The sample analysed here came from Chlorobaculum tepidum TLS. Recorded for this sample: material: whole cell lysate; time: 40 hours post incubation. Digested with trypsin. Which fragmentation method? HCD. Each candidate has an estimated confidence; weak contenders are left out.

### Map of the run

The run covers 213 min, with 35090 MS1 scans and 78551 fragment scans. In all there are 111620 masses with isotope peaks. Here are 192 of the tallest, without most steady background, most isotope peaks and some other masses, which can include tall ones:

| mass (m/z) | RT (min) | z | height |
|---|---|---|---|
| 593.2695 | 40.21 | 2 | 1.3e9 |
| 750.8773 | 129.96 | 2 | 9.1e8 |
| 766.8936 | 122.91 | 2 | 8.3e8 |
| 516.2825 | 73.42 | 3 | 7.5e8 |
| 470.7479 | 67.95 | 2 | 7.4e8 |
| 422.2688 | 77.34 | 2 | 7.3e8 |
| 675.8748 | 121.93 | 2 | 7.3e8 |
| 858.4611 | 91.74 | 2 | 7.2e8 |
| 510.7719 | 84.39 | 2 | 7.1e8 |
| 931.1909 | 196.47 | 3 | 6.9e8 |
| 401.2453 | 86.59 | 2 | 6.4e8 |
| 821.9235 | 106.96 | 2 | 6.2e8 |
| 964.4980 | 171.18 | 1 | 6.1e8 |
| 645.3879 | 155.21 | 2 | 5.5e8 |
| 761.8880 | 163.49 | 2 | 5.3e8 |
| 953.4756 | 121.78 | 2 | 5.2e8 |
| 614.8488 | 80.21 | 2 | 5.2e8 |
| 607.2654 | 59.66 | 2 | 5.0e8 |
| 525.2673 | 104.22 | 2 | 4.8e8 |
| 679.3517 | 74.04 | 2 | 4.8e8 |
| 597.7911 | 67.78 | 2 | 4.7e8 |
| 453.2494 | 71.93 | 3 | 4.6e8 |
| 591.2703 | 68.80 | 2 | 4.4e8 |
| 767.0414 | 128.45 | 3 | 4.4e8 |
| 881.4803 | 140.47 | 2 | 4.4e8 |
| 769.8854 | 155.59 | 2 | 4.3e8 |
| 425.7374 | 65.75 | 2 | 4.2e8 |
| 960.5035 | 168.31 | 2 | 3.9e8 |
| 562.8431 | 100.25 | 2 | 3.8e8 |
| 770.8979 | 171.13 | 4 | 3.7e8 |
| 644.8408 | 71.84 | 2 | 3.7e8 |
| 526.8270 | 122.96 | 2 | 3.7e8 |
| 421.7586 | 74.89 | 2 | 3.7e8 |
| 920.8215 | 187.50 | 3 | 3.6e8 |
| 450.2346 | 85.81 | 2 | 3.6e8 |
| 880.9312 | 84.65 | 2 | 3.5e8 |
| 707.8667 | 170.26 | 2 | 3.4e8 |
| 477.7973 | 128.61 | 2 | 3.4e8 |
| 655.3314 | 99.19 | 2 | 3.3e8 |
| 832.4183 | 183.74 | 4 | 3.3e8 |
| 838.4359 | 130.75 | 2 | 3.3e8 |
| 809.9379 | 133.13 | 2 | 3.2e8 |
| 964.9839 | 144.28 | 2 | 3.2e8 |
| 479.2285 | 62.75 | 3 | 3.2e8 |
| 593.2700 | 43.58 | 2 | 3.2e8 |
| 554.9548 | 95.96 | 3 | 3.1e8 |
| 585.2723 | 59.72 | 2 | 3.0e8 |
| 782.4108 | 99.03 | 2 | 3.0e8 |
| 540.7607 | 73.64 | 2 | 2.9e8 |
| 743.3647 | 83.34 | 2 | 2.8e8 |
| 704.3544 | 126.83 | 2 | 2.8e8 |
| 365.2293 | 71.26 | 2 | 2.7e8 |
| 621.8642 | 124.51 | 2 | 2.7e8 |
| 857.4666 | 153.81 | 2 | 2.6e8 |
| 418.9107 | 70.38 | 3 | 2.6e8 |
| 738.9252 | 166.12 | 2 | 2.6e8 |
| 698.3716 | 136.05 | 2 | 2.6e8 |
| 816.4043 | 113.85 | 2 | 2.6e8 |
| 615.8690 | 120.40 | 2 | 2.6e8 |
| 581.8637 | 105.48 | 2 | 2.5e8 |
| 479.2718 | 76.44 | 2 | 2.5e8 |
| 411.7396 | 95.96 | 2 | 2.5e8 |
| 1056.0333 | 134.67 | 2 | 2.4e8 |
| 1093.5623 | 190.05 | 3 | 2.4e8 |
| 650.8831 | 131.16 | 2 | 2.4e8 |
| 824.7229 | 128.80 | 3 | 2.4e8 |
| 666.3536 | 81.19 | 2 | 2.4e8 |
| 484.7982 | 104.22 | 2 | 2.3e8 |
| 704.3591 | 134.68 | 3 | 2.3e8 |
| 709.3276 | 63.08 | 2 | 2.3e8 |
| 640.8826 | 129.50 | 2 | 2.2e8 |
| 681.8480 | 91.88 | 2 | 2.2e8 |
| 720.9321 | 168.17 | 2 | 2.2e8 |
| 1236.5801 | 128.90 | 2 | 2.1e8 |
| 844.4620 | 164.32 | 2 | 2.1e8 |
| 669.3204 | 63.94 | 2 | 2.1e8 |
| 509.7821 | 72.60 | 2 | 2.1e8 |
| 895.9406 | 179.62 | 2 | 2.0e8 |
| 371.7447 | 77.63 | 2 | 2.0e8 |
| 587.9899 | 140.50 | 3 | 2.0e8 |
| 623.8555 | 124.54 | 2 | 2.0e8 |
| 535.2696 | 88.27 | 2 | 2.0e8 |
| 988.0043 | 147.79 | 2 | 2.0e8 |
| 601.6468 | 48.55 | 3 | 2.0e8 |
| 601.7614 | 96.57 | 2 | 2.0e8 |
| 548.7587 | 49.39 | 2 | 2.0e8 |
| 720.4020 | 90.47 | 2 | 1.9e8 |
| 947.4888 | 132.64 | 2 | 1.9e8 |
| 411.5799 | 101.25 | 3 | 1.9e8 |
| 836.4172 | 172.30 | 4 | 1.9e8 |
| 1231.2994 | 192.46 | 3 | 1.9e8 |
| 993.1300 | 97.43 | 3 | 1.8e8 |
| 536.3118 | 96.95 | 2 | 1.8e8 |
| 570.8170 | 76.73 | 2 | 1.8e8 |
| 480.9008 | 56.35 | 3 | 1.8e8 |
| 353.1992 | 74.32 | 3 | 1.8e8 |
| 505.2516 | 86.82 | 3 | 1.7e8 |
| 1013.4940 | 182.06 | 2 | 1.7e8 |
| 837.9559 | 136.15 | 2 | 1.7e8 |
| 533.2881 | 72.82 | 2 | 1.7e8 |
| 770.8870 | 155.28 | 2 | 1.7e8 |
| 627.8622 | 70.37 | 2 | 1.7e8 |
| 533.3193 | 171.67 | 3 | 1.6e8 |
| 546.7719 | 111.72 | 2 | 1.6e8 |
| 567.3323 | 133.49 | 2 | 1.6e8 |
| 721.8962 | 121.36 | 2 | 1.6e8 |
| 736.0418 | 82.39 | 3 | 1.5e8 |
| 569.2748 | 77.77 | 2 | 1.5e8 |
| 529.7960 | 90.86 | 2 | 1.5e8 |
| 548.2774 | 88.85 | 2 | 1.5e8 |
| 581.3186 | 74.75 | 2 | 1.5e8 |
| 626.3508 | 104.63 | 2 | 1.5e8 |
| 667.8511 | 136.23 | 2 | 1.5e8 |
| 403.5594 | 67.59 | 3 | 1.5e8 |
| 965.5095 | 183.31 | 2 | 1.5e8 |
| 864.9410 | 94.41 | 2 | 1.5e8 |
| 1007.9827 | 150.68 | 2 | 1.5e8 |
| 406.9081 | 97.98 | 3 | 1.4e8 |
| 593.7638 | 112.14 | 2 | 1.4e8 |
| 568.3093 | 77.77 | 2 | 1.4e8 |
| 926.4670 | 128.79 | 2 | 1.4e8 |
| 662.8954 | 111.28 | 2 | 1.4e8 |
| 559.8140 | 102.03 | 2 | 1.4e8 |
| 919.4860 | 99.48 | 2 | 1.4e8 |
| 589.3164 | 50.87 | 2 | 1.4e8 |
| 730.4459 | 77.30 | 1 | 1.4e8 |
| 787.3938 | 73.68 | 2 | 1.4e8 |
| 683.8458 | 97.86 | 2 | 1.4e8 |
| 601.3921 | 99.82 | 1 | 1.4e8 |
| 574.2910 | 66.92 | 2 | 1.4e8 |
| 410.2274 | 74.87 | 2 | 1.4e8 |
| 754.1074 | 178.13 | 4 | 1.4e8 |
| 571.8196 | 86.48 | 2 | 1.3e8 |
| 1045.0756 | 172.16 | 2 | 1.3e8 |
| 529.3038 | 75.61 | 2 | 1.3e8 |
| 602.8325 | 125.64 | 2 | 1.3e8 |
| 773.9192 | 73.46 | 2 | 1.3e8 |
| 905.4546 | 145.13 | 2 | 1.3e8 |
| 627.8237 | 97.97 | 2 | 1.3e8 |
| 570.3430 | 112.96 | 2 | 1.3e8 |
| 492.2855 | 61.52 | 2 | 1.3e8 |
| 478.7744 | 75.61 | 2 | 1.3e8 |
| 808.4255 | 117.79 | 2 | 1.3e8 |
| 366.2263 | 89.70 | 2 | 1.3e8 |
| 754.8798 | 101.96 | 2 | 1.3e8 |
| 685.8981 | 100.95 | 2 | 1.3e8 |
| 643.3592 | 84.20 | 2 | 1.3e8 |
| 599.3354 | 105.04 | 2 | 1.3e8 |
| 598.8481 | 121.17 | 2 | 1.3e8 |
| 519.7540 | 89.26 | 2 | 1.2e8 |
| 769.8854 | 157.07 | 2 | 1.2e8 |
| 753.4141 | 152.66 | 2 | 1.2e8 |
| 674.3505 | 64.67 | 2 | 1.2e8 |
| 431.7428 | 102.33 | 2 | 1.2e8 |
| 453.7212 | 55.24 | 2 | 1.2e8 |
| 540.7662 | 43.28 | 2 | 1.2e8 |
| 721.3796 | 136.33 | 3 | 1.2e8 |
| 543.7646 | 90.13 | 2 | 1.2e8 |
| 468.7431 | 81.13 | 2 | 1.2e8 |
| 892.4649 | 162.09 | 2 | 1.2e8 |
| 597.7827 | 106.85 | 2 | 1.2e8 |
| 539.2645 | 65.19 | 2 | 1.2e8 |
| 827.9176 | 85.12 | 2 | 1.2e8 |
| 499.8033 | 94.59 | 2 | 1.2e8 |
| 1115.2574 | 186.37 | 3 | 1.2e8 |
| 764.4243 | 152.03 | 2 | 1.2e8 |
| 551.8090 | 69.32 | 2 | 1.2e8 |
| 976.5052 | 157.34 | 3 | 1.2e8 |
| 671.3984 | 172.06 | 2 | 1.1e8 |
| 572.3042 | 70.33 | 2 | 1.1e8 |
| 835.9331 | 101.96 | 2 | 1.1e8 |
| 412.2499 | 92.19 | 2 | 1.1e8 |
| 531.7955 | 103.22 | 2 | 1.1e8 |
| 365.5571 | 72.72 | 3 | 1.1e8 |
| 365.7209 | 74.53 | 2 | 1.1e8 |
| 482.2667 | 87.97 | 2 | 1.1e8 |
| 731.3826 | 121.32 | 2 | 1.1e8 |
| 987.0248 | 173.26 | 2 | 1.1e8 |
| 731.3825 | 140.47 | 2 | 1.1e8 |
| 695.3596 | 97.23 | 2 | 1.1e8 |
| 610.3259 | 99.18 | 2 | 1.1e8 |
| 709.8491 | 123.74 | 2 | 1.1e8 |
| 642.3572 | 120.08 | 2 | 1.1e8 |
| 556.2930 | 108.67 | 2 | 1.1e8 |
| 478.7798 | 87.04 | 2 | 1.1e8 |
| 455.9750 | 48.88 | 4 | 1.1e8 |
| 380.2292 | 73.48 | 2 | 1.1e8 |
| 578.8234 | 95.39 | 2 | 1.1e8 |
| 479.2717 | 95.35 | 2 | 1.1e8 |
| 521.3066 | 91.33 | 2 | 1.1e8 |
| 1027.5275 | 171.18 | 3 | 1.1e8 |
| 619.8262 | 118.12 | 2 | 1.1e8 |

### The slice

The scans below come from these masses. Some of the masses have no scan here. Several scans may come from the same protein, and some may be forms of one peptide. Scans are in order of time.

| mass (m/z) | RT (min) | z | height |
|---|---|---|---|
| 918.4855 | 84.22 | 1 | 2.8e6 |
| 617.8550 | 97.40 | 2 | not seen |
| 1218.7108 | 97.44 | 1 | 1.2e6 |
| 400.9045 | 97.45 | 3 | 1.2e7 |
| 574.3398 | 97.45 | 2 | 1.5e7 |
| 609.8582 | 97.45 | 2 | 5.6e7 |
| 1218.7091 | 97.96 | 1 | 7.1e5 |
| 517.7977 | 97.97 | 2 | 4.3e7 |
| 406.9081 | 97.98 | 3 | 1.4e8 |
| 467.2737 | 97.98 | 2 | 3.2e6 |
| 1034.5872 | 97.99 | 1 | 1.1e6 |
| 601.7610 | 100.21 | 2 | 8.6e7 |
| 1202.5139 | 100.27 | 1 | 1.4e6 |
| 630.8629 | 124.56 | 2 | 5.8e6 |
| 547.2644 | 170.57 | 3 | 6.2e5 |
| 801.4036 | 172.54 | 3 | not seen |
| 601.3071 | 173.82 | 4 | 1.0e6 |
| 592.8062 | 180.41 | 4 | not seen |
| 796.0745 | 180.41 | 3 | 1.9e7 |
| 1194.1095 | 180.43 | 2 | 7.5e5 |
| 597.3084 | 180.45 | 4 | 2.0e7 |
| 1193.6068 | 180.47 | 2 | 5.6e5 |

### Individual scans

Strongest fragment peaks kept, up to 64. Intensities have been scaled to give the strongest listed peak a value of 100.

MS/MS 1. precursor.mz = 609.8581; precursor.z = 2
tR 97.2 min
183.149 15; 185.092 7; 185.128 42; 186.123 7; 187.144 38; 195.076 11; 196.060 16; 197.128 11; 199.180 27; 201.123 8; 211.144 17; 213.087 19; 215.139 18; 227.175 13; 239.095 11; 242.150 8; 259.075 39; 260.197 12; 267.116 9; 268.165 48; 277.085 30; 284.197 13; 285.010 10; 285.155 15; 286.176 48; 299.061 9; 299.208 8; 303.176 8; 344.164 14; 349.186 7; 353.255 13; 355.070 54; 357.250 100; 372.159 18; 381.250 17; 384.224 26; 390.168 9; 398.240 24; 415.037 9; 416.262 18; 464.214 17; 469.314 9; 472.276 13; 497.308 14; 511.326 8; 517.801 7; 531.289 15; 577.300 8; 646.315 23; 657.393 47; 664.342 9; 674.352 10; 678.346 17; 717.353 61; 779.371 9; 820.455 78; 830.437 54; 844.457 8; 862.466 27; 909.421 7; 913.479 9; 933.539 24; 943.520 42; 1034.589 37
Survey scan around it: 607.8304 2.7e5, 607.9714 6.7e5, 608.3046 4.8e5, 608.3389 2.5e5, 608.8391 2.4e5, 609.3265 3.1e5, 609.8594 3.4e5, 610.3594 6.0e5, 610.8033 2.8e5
Peptide call: ALTLYGKDPLK, probability 0.99
From: Heat shock protein, Hsp20 family (CT1970, Q8KB28)
Identified fragments: 357.250 is y3; 820.455 is y7; 268.165 is b3-H2O; 286.176 is b3; 657.393 is y6; 185.128 is b2; 1034.589 is y9; 862.466 is b8; 933.539 is y8; 381.250 is b4-H2O; 464.214 is internal YGKD; 472.276 is y4; 260.197 is y2; 844.457 is b8-H2O; 517.801 is y9^2; 349.186 is internal YGK
Probably co-isolated: EM[Oxidation]ILADDIAGR, charge 2, m/z 610.30; its peaks: 277.085 is b2; 303.176 is y3; 390.168 is b3; 416.262 is y4; 531.289 is y5; 646.315 is y6; 717.353 is y7; 830.437 is y8; 943.520 is y9

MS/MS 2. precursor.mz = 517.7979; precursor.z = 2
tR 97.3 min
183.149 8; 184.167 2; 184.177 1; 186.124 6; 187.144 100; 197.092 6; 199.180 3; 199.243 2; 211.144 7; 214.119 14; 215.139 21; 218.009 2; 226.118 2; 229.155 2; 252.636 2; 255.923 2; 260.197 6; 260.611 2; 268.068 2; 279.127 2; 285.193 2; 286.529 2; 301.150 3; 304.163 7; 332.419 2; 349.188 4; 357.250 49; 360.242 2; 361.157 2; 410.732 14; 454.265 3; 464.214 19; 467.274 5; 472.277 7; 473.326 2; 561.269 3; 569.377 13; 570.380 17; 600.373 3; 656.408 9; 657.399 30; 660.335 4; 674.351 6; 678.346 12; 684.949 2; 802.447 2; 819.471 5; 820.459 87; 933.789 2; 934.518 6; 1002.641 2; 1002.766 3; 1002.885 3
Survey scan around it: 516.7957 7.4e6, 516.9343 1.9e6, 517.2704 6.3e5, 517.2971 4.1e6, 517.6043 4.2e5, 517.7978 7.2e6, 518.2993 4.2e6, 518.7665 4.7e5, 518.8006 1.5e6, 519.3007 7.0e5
Relative to scan 1, this peptide measures about 184.12 Da lighter. Shared peaks include that scan's y2, y3, y4, y6 and y7. Moved by the same mass: that scan's b8 to 678.346 (b6 here).
Peptide call: TLYGKDPLK, probability 0.99
From: Heat shock protein, Hsp20 family (CT1970, Q8KB28)
Identified fragments: 187.144 is a2; 820.459 is y7; 357.250 is y3; 657.399 is y6; 215.139 is b2; 464.214 is internal YGKD; 410.732 is y7^2; 678.346 is b6; 183.149 is internal PL-CO; 211.144 is internal PL; 472.277 is y4; 186.124 is internal GK; 260.197 is y2; 467.274 is y8^2; 660.335 is b6-H2O; 349.188 is internal YGK; 301.150 is internal GKD; 600.373 is y5; 454.265 is y4-H2O; 802.447 is y7-H2O

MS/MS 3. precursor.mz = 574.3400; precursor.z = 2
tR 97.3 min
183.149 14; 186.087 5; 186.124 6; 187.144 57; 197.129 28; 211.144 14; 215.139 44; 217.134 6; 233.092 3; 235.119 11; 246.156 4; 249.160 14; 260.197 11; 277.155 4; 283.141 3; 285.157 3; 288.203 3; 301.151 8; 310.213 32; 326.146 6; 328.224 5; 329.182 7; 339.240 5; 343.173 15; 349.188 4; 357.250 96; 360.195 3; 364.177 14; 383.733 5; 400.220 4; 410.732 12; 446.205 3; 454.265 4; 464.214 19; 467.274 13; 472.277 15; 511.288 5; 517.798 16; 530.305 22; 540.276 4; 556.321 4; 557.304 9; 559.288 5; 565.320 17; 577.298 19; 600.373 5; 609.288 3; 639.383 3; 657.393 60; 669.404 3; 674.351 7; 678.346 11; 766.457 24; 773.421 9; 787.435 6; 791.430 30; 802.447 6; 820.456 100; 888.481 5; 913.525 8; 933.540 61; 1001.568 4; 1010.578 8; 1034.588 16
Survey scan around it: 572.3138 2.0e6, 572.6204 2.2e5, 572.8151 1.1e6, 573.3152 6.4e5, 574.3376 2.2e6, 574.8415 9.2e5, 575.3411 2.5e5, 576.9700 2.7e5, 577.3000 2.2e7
Compared with scan 1, this peptide measures about 71.04 Da lighter. The two peak together, so the shorter may have broken off the longer in the ion source. Shared peaks include scan 1's y2, y3, y4, y6, y7, y8, y9 and y9^2. Shifted by that mass: scan 1's b3 to 215.139 (b2 here), b8 to 791.430 (b7 here).
Peptide call: LTLYGKDPLK, probability 0.99
From: Heat shock protein, Hsp20 family (CT1970, Q8KB28)
Identified fragments: 820.456 is y7; 357.250 is y3; 933.540 is y8; 657.393 is y6; 187.144 is a2; 215.139 is b2; 310.213 is b3-H2O; 791.430 is b7; 197.129 is b2-H2O; 464.214 is internal YGKD; 1034.588 is y9; 517.798 is y9^2; 472.277 is y4; 249.160 is internal LY-CO; 211.144 is internal PL; 183.149 is internal PL-CO; 467.274 is y8^2; 410.732 is y7^2; 260.197 is y2; 773.421 is b7-H2O; 301.151 is internal GKD; 186.124 is internal GK; 802.447 is y7-H2O; 339.240 is y3-H2O; 328.224 is b3; 888.481 is b8; 600.373 is y5; 277.155 is internal LY; 1001.568 is b9; 349.188 is internal YGK; 454.265 is y4-H2O; 639.383 is y6-H2O

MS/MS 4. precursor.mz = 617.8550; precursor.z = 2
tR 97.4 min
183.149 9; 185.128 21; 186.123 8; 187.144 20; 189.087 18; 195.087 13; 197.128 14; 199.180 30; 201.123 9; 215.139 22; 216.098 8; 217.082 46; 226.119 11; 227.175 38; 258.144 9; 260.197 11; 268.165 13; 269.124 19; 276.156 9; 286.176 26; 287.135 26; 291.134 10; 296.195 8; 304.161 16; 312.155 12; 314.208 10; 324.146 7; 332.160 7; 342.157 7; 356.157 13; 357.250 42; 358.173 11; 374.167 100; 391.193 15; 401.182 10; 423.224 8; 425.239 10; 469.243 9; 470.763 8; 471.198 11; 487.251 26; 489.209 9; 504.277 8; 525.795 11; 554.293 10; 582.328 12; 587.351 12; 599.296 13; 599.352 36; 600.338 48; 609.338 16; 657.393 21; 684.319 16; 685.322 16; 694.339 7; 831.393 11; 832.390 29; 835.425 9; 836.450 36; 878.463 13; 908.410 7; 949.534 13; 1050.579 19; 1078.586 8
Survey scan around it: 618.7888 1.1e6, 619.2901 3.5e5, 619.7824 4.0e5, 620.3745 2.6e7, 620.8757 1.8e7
Peptide call: no reliable match

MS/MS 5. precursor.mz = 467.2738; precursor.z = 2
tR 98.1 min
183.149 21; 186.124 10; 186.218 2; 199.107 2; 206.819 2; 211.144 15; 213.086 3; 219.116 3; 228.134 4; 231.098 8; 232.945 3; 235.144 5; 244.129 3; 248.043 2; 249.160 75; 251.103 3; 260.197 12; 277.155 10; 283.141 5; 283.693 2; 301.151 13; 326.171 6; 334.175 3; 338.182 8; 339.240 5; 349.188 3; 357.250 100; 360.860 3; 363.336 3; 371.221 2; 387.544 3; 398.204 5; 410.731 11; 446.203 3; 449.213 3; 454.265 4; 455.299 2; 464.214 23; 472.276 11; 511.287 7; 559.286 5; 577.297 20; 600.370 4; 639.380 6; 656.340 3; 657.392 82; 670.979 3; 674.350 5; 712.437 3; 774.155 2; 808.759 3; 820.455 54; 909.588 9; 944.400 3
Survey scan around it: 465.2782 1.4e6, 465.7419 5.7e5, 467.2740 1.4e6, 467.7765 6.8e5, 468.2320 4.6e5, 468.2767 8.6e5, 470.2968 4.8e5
Relative to scan 2, this peptide measures about 101.05 Da lighter. The two peak together, so the shorter may have broken off the longer in the ion source. The peaks in common include scan 2's y2, y3, y4, y5, y6, y7 and y7^2. Shifted by that mass: that scan's b6 to 577.297 (b5 here).
Peptide call: LYGKDPLK, probability 0.99
From: Heat shock protein, Hsp20 family (CT1970, Q8KB28)
Identified fragments: 357.250 is y3; 657.392 is y6; 249.160 is a2; 820.455 is y7; 464.214 is internal YGKD; 183.149 is internal PL-CO; 577.297 is b5; 211.144 is internal PL; 301.151 is internal GKD; 260.197 is y2; 472.276 is y4; 410.731 is y7^2; 277.155 is b2; 186.124 is internal GK; 639.380 is y6-H2O; 326.171 is internal DPL; 559.286 is b5-H2O; 398.204 is internal GKDP; 674.350 is b6; 339.240 is y3-H2O; 454.265 is y4-H2O; 600.370 is y5; 334.175 is b3; 656.340 is b6-H2O; 213.086 is internal DP; 349.188 is internal YGK; 244.129 is internal KD

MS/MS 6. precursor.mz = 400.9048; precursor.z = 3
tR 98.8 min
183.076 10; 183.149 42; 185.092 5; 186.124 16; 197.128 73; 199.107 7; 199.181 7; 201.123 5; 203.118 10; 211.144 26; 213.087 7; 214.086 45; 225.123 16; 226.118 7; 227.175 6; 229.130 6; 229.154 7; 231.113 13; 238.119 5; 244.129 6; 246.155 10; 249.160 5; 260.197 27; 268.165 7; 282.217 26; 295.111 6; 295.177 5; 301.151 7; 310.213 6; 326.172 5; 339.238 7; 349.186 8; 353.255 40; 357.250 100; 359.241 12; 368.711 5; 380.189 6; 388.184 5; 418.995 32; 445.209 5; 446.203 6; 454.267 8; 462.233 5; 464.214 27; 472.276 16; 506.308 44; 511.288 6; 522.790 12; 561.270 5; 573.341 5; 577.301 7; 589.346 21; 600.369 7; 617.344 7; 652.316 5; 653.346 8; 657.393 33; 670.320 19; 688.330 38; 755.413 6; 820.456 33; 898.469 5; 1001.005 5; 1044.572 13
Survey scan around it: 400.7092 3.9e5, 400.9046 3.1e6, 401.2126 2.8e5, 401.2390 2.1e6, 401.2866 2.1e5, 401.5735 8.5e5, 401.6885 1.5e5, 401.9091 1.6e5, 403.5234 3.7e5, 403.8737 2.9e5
Compared with scan 1, the neutral mass is about 18.01 Da lighter. The peaks in common include scan 1's y2, y3, y4, y6 and y7. Shifted by that mass: that scan's b3 to 268.165.
Peptide call: ALT[Dehydrated]LYGKDPLK, probability 0.85
From: Heat shock protein, Hsp20 family (CT1970, Q8KB28)
Identified fragments: 357.250 is y3; 657.393 is y6; 820.456 is y7; 464.214 is internal YGKD; 260.197 is y2; 472.276 is y4; 454.267 is y4-H2O; 349.186 is internal YGK; 600.369 is y5; 301.151 is internal GKD; 339.238 is y3-H2O; 268.165 is b3; 310.213 is internal LT[Dehydrated]L; 326.172 is internal DPL

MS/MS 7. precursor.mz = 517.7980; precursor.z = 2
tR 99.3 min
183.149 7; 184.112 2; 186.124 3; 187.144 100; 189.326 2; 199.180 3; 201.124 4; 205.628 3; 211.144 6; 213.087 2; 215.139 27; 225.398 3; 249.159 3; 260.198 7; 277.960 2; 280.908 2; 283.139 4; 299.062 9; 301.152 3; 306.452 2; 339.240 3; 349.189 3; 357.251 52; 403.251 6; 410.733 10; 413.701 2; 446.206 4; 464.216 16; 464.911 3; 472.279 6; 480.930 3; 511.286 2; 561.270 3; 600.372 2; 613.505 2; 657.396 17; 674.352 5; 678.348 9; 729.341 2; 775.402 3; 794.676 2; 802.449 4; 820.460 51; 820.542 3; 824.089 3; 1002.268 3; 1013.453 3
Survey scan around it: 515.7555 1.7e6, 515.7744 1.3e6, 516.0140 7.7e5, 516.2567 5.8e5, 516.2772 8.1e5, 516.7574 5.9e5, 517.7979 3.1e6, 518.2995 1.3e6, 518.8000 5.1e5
Same precursor as scan 2, but 2 min later. The peaks in common include that scan's b6, y2, y3, y4, y5, y6, y7 and y7^2.
Peptide call: TLYGKDPLK, probability 0.99
From: Heat shock protein, Hsp20 family (CT1970, Q8KB28)
Identified fragments: 187.144 is a2; 357.251 is y3; 820.460 is y7; 215.139 is b2; 657.396 is y6; 464.216 is internal YGKD; 410.733 is y7^2; 678.348 is b6; 183.149 is internal PL-CO; 260.198 is y2; 472.279 is y4; 211.144 is internal PL; 802.449 is y7-H2O; 301.152 is internal GKD; 339.240 is y3-H2O; 775.402 is b7; 186.124 is internal GK; 349.189 is internal YGK; 213.087 is internal DP; 600.372 is y5

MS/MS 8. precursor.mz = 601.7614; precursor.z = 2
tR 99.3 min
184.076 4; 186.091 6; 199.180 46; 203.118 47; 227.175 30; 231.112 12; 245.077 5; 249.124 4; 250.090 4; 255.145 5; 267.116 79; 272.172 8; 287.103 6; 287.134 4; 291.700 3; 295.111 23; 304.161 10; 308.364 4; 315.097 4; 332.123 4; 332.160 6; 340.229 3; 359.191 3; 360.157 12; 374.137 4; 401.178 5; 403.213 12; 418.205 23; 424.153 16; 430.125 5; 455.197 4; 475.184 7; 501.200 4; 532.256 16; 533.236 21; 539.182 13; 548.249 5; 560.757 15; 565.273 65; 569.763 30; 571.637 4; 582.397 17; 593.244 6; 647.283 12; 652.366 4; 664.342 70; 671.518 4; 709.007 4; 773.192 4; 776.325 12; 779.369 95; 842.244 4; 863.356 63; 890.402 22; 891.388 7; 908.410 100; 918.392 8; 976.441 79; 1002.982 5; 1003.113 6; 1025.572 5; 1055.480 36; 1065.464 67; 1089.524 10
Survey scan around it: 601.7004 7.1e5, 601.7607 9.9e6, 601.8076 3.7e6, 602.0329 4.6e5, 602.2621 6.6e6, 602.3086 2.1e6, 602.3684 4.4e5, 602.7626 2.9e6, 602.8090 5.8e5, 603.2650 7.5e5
Peptide call: M[Oxidation]FEDVFNER, probability 0.99
From: Heat shock protein, Hsp20 family (CT1970, Q8KB28)
Identified fragments: 908.410 is y7; 779.369 is y6; 267.116 is a2; 664.342 is y5; 565.273 is y4; 1055.480 is y8; 569.763 is p-CH4SO^2; 418.205 is y3; 295.111 is b2; 890.402 is y7-H2O; 424.153 is b3; 539.182 is b4; 231.112 is b2-CH4SO; 360.157 is b3-CH4SO; 304.161 is y2; 475.184 is b4-CH4SO; 891.388 is y7-NH3; 593.244 is p-NH3^2; 401.178 is y3-NH3; 548.249 is y4-NH3; 245.077 is internal ED; 287.134 is y2-NH3

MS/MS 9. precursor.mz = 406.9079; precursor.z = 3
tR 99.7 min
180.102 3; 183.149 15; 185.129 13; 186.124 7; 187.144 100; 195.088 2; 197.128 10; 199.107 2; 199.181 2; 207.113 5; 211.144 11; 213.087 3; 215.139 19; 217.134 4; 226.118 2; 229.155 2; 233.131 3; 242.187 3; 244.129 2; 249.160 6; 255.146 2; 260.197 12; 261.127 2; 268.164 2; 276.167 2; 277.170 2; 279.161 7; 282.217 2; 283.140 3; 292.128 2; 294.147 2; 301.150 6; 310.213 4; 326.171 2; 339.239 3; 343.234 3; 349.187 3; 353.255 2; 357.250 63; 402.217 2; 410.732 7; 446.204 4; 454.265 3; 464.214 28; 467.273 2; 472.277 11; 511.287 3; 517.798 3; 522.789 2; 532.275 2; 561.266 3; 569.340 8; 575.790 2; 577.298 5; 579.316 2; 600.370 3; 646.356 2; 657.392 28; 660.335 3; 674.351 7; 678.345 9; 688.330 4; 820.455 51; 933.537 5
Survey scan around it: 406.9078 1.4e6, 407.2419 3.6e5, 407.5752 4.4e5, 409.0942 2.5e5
The same neutral mass as scan 1, in a different charge state, but 3 min later. Shared peaks include that scan's b2, y2, y3, y4, y6, y7, y8 and y9^2.
Peptide call: ALTLYGKDPLK, probability 0.99
From: Heat shock protein, Hsp20 family (CT1970, Q8KB28)
Identified fragments: 357.250 is y3; 820.455 is y7; 464.214 is internal YGKD; 657.392 is y6; 185.129 is b2; 260.197 is y2; 472.277 is y4; 410.732 is y7^2; 301.150 is internal GKD; 933.537 is y8; 349.187 is internal YGK; 517.798 is y9^2; 454.265 is y4-H2O; 600.370 is y5; 339.239 is y3-H2O; 242.187 is y2-H2O; 467.273 is y8^2; 326.171 is internal DPL; 268.164 is b3-H2O; 402.217 is y7-NH3^2

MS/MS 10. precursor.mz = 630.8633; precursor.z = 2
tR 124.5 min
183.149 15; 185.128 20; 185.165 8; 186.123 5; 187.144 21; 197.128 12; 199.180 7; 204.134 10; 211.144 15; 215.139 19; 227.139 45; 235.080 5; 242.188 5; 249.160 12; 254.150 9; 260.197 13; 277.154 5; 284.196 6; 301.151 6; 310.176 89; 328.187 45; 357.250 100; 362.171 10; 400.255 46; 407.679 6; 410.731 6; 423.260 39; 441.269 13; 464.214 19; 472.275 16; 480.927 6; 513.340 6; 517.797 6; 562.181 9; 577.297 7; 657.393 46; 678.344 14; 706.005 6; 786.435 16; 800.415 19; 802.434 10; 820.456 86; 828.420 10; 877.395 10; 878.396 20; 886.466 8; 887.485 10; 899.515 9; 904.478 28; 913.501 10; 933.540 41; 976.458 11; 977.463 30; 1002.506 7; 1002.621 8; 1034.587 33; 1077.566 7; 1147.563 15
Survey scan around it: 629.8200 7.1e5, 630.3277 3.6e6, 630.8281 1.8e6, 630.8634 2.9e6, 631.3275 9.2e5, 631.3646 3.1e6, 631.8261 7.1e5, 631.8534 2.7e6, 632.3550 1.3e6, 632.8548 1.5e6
Compared with scan 9, the neutral mass is about 42.01 Da heavier. The peaks in common include scan 9's y2, y3, y4, y6, y7, y7^2, y8 and y9^2. Moved by the same mass: that scan's b2 to 227.139.
Peptide call: [Acetyl]-ALTLYGKDPLK, probability 0.99
From: Heat shock protein, Hsp20 family (CT1970, Q8KB28)
Identified fragments: 357.250 is y3; 310.176 is b3-H2O; 820.456 is y7; 657.393 is y6; 328.187 is b3; 227.139 is b2; 933.540 is y8; 423.260 is b4-H2O; 1034.587 is y9; 904.478 is b8; 187.144 is internal LT-CO; 215.139 is internal LT; 464.214 is internal YGKD; 472.275 is y4; 211.144 is internal PL; 183.149 is internal PL-CO; 260.197 is y2; 441.269 is b4; 197.128 is internal LT-H2O; 249.160 is internal LY-CO; 886.466 is b8-H2O; 517.797 is y9^2; 301.151 is internal GKD; 410.731 is y7^2; 186.123 is internal GK; 242.188 is y2-H2O; 277.154 is internal LY

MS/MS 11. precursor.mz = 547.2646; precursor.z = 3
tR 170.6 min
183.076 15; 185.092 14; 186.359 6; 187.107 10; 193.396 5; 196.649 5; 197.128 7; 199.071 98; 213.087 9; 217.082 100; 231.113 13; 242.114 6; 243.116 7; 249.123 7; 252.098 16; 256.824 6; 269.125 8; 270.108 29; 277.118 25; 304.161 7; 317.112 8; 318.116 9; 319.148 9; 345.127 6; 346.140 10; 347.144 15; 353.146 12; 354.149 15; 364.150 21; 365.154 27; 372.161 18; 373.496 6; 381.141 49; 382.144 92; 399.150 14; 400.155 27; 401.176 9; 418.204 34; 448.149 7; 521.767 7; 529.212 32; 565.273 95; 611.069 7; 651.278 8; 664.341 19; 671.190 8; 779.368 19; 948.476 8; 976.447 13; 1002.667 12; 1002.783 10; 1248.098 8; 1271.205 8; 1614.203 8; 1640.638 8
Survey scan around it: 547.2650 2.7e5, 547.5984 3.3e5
Relative to scan 8, this peptide measures about 437.26 Da heavier. The peaks in common include scan 8's y2, y3, y4, y5 and y6. Shifted by that mass: scan 8's b4 to 976.447 (b8 here).
Peptide call: DPLKMFEDVFNER, probability 0.99
From: Heat shock protein, Hsp20 family (CT1970, Q8KB28)
Identified fragments: 565.273 is y4; 418.204 is y3; 664.341 is y5; 779.368 is y6; 185.092 is a2; 976.447 is b8; 213.087 is b2; 401.176 is y3-NH3; 304.161 is y2

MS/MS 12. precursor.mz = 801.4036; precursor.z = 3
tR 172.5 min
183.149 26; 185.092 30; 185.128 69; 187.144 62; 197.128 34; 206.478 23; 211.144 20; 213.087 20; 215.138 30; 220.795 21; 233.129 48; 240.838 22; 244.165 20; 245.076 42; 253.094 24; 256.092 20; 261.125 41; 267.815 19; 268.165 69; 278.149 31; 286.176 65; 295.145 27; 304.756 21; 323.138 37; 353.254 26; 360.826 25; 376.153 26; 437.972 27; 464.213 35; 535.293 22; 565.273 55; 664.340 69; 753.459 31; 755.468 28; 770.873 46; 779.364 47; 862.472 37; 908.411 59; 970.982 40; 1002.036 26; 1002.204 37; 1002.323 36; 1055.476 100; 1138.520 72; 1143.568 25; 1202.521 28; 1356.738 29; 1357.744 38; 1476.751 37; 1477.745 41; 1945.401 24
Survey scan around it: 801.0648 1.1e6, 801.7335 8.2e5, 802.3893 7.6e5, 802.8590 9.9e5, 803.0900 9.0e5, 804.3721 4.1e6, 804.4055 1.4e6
Against scan 8, the neutral mass is about 1199.68 Da heavier. The peaks in common include that scan's y4, y5, y6, y7 and y8.
Peptide call: ALTLYGKDPLKM[Oxidation]FEDVFNER, probability 0.90
From: Heat shock protein, Hsp20 family (CT1970, Q8KB28)
Identified fragments: 1055.476 is y8; 1138.520 is y9-CH4SO; 185.128 is b2; 268.165 is b3-H2O; 664.340 is y5; 286.176 is b3; 908.411 is y7; 565.273 is y4; 779.364 is y6; 770.873 is y12^2; 1477.745 is y12-CH4SO+i; 862.472 is b8; 1476.751 is y12-CH4SO; 464.213 is internal YGKD; 1202.521 is y9

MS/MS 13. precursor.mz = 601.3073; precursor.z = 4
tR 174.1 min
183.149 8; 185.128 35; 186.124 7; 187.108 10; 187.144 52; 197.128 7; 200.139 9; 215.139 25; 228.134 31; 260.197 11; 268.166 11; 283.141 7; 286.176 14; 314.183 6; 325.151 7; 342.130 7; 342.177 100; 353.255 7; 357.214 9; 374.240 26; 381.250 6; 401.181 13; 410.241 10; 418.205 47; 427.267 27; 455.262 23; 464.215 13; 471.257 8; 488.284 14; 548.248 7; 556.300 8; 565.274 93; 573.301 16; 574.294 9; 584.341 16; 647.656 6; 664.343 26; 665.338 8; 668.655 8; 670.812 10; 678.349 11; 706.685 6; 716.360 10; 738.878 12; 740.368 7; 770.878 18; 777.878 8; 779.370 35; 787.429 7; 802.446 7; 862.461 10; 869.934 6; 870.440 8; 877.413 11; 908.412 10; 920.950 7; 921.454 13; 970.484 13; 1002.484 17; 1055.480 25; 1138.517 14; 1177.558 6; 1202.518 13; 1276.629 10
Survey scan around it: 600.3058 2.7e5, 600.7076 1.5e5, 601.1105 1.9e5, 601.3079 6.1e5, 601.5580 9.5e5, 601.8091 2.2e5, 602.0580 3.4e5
The same neutral mass as scan 12, in a different charge state, but 2 min later. Recurring here: scan 12's b8, y4, y5, y6, y7, y8, y9 and y12^2.
Peptide call: ALTLYGKDPLKM[Oxidation]FEDVFNER, probability 0.99
From: Heat shock protein, Hsp20 family (CT1970, Q8KB28)
Identified fragments: 565.274 is y4; 418.205 is y3; 779.370 is y6; 185.128 is b2; 664.343 is y5; 1055.480 is y8; 770.878 is y12^2; 1002.484 is y16^2; 286.176 is b3; 1138.517 is y9-CH4SO; 921.454 is y15^2+i; 401.181 is y3-NH3; 464.215 is internal YGKD; 1202.518 is y9; 970.484 is y16-CH4SO^2; 738.878 is y12-CH4SO^2; 268.166 is b3-H2O; 862.461 is b8; 908.412 is y7; 471.257 is b9-H2O^2; 668.655 is y16^3; 870.440 is b15^2+i; 283.141 is y4^2; 920.950 is y15^2; 548.248 is y4-NH3; 869.934 is b15^2; 381.250 is b4-H2O

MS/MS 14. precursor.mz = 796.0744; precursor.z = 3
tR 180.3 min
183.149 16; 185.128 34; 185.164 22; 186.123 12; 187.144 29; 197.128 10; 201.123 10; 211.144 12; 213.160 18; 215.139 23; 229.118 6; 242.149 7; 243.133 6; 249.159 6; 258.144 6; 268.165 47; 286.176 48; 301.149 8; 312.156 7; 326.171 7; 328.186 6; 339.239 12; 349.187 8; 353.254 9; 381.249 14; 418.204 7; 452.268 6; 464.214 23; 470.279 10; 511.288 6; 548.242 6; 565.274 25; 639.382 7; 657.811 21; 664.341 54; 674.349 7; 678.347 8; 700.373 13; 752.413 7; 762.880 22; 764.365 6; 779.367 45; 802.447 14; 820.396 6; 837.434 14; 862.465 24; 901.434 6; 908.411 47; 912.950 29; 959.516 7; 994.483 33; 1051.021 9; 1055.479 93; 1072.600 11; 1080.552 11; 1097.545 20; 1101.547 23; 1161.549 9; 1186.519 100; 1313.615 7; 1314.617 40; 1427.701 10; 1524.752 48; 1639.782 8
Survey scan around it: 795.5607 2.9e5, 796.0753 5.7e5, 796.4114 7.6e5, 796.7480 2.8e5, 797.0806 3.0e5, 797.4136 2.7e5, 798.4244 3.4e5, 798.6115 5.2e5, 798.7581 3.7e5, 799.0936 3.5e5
Against scan 12, this peptide measures about 15.99 Da lighter. Recurring here: that scan's b2, b3, b8, y4, y5, y6, y7 and y8. Moved by the same mass, divided by the ion's charge: scan 12's y9 to 1186.519, y12^2 to 762.880.
Peptide call: ALTLYGKDPLKMFEDVFNER, probability 0.99
From: Heat shock protein, Hsp20 family (CT1970, Q8KB28)
Identified fragments: 1186.519 is y9; 1055.479 is y8; 664.341 is y5; 1524.752 is y12; 286.176 is b3; 268.165 is b3-H2O; 908.411 is y7; 779.367 is y6; 1314.617 is y10; 185.128 is b2; 994.483 is y16^2; 912.950 is y15^2; 187.144 is internal LT-CO; 565.274 is y4; 862.465 is b8; 464.214 is internal YGKD; 215.139 is internal LT; 1101.547 is y18^2; 762.880 is y12^2; 657.811 is y10^2; 1097.545 is b19-H2O^2; 183.149 is internal PL-CO; 381.249 is b4-H2O; 211.144 is internal PL; 339.239 is internal PLK; 186.123 is internal GK; 1072.600 is b10; 470.279 is internal PLKM; 197.128 is internal LT-H2O; 1427.701 is y11; 1051.021 is y17^2; 1639.782 is y13; 301.149 is internal GKD; 349.187 is internal YGK; 418.204 is y3; 959.516 is b9; 326.171 is internal DPL; 820.396 is y13^2; 548.242 is y4-NH3

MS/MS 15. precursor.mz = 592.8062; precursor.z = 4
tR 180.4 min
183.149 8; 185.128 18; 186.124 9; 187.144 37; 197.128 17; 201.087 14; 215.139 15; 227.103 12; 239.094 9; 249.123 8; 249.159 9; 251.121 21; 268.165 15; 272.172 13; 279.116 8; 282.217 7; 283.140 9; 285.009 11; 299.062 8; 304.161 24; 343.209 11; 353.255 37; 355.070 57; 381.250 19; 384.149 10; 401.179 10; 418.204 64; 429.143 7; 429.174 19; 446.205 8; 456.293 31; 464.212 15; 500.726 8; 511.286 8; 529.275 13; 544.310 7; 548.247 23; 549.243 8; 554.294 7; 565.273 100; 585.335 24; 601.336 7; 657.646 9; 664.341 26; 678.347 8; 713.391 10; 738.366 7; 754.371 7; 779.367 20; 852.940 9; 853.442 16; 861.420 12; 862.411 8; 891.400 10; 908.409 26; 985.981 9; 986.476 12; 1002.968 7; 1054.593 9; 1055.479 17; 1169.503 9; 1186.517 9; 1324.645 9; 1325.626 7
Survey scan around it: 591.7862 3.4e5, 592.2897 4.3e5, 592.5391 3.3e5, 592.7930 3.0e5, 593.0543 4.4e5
Compared with scan 14, the neutral mass is about 18.01 Da lighter. The peaks in common include that scan's b2, y3, y4, y5, y6, y7, y8 and y9. Moved by the same mass: that scan's b3 to 268.165, b10 to 1054.593.
Peptide call: ALT[Dehydrated]LYGKDPLKMFEDVFNER, probability 0.55; else ALTLYGKD[Dehydrated]PLKMFEDVFNER, probability 0.30
From: Heat shock protein, Hsp20 family (CT1970, Q8KB28)
Identified fragments under the best match: 565.273 is y4; 418.204 is y3; 353.255 is a4; 908.409 is y7; 664.341 is y5; 304.161 is y2; 548.247 is y4-NH3; 251.121 is internal MF-CO; 779.367 is y6; 381.250 is b4; 185.128 is b2; 1055.479 is y8; 197.128 is internal LT[Dehydrated]; 853.442 is b15^2+i; 268.165 is b3; 464.212 is internal YGKD; 401.179 is y3-NH3; 1186.517 is y9; 283.140 is y4^2; 852.940 is b15^2; 186.124 is internal GK; 1054.593 is b10; 279.116 is internal MF; 601.336 is b6; 754.371 is y12-NH3^2; 544.310 is b5

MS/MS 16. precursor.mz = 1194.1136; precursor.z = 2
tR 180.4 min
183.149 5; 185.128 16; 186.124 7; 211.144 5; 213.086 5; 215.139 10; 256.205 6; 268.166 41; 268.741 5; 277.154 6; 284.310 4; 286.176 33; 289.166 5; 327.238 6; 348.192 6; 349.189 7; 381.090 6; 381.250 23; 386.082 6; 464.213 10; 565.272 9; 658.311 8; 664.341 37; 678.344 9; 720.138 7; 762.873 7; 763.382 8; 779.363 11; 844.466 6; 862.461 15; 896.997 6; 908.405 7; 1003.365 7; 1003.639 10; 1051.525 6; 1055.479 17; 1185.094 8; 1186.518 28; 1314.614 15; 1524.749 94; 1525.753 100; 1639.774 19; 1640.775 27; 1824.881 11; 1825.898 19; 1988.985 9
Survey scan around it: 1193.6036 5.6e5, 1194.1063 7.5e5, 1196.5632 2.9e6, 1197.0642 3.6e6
Peptide call: ALTLYGKDPLKMFEDVFNER as its M+1 isotope, probability 0.99
From: Heat shock protein, Hsp20 family (CT1970, Q8KB28)
Identified fragments: 1525.753 is y12+i; 1524.749 is y12; 268.166 is b3-H2O; 664.341 is y5; 286.176 is b3; 1186.518 is y9; 1640.775 is y13+i; 381.250 is b4-H2O; 1639.774 is y13; 1825.898 is y15+i; 1055.479 is y8; 185.128 is b2; 1314.614 is y10; 862.461 is b8; 1824.881 is y15; 779.363 is y6; 215.139 is internal LT; 464.213 is internal YGKD; 565.272 is y4; 1185.094 is p-NH3^2; 349.189 is internal YGK; 186.124 is internal GK; 762.873 is y12^2; 908.405 is y7; 277.154 is internal LY; 183.149 is internal PL-CO; 211.144 is internal PL; 213.086 is internal DP

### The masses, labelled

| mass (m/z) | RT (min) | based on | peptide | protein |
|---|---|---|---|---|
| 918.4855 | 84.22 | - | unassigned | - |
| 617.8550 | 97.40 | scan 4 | unassigned | - |
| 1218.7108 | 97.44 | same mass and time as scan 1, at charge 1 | ALTLYGKDPLK | Heat shock protein, Hsp20 family (Q8KB28) |
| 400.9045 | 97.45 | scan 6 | ALT[Dehydrated]LYGKDPLK | Heat shock protein, Hsp20 family (Q8KB28) |
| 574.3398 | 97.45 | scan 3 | LTLYGKDPLK | Heat shock protein, Hsp20 family (Q8KB28) |
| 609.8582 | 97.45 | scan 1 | ALTLYGKDPLK | Heat shock protein, Hsp20 family (Q8KB28) |
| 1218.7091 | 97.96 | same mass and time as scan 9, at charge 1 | ALTLYGKDPLK | Heat shock protein, Hsp20 family (Q8KB28) |
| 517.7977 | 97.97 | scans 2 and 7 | TLYGKDPLK | Heat shock protein, Hsp20 family (Q8KB28) |
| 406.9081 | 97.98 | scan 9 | ALTLYGKDPLK | Heat shock protein, Hsp20 family (Q8KB28) |
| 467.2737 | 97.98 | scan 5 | LYGKDPLK | Heat shock protein, Hsp20 family (Q8KB28) |
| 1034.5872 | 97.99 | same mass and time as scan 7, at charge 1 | TLYGKDPLK | Heat shock protein, Hsp20 family (Q8KB28) |
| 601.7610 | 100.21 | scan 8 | M[Oxidation]FEDVFNER | Heat shock protein, Hsp20 family (Q8KB28) |
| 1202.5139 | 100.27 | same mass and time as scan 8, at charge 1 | M[Oxidation]FEDVFNER | Heat shock protein, Hsp20 family (Q8KB28) |
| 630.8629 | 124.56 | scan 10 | [Acetyl]-ALTLYGKDPLK | Heat shock protein, Hsp20 family (Q8KB28) |
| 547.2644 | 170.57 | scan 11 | DPLKMFEDVFNER | Heat shock protein, Hsp20 family (Q8KB28) |
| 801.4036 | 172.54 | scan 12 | ALTLYGKDPLKM[Oxidation]FEDVFNER | Heat shock protein, Hsp20 family (Q8KB28) |
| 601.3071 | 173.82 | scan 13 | ALTLYGKDPLKM[Oxidation]FEDVFNER | Heat shock protein, Hsp20 family (Q8KB28) |
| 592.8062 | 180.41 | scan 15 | ALT[Dehydrated]LYGKDPLKMFEDVFNER (site uncertain) | Heat shock protein, Hsp20 family (Q8KB28) |
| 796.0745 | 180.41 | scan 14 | ALTLYGKDPLKMFEDVFNER | Heat shock protein, Hsp20 family (Q8KB28) |
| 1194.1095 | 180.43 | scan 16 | ALTLYGKDPLKMFEDVFNER as its M+1 isotope | Heat shock protein, Hsp20 family (Q8KB28) |
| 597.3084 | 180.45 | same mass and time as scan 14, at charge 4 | ALTLYGKDPLKMFEDVFNER | Heat shock protein, Hsp20 family (Q8KB28) |
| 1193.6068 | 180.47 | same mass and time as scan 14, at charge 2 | ALTLYGKDPLKMFEDVFNER | Heat shock protein, Hsp20 family (Q8KB28) |

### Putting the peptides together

- Scans 1, 2, 3, 5, 6, 7, 8, 9, 10, 11, 12, 13, 14, 15 and 16: 7 peptides of Heat shock protein, Hsp20 family (CT1970, Q8KB28). These scans cover residues 2-21 of its 142 residues.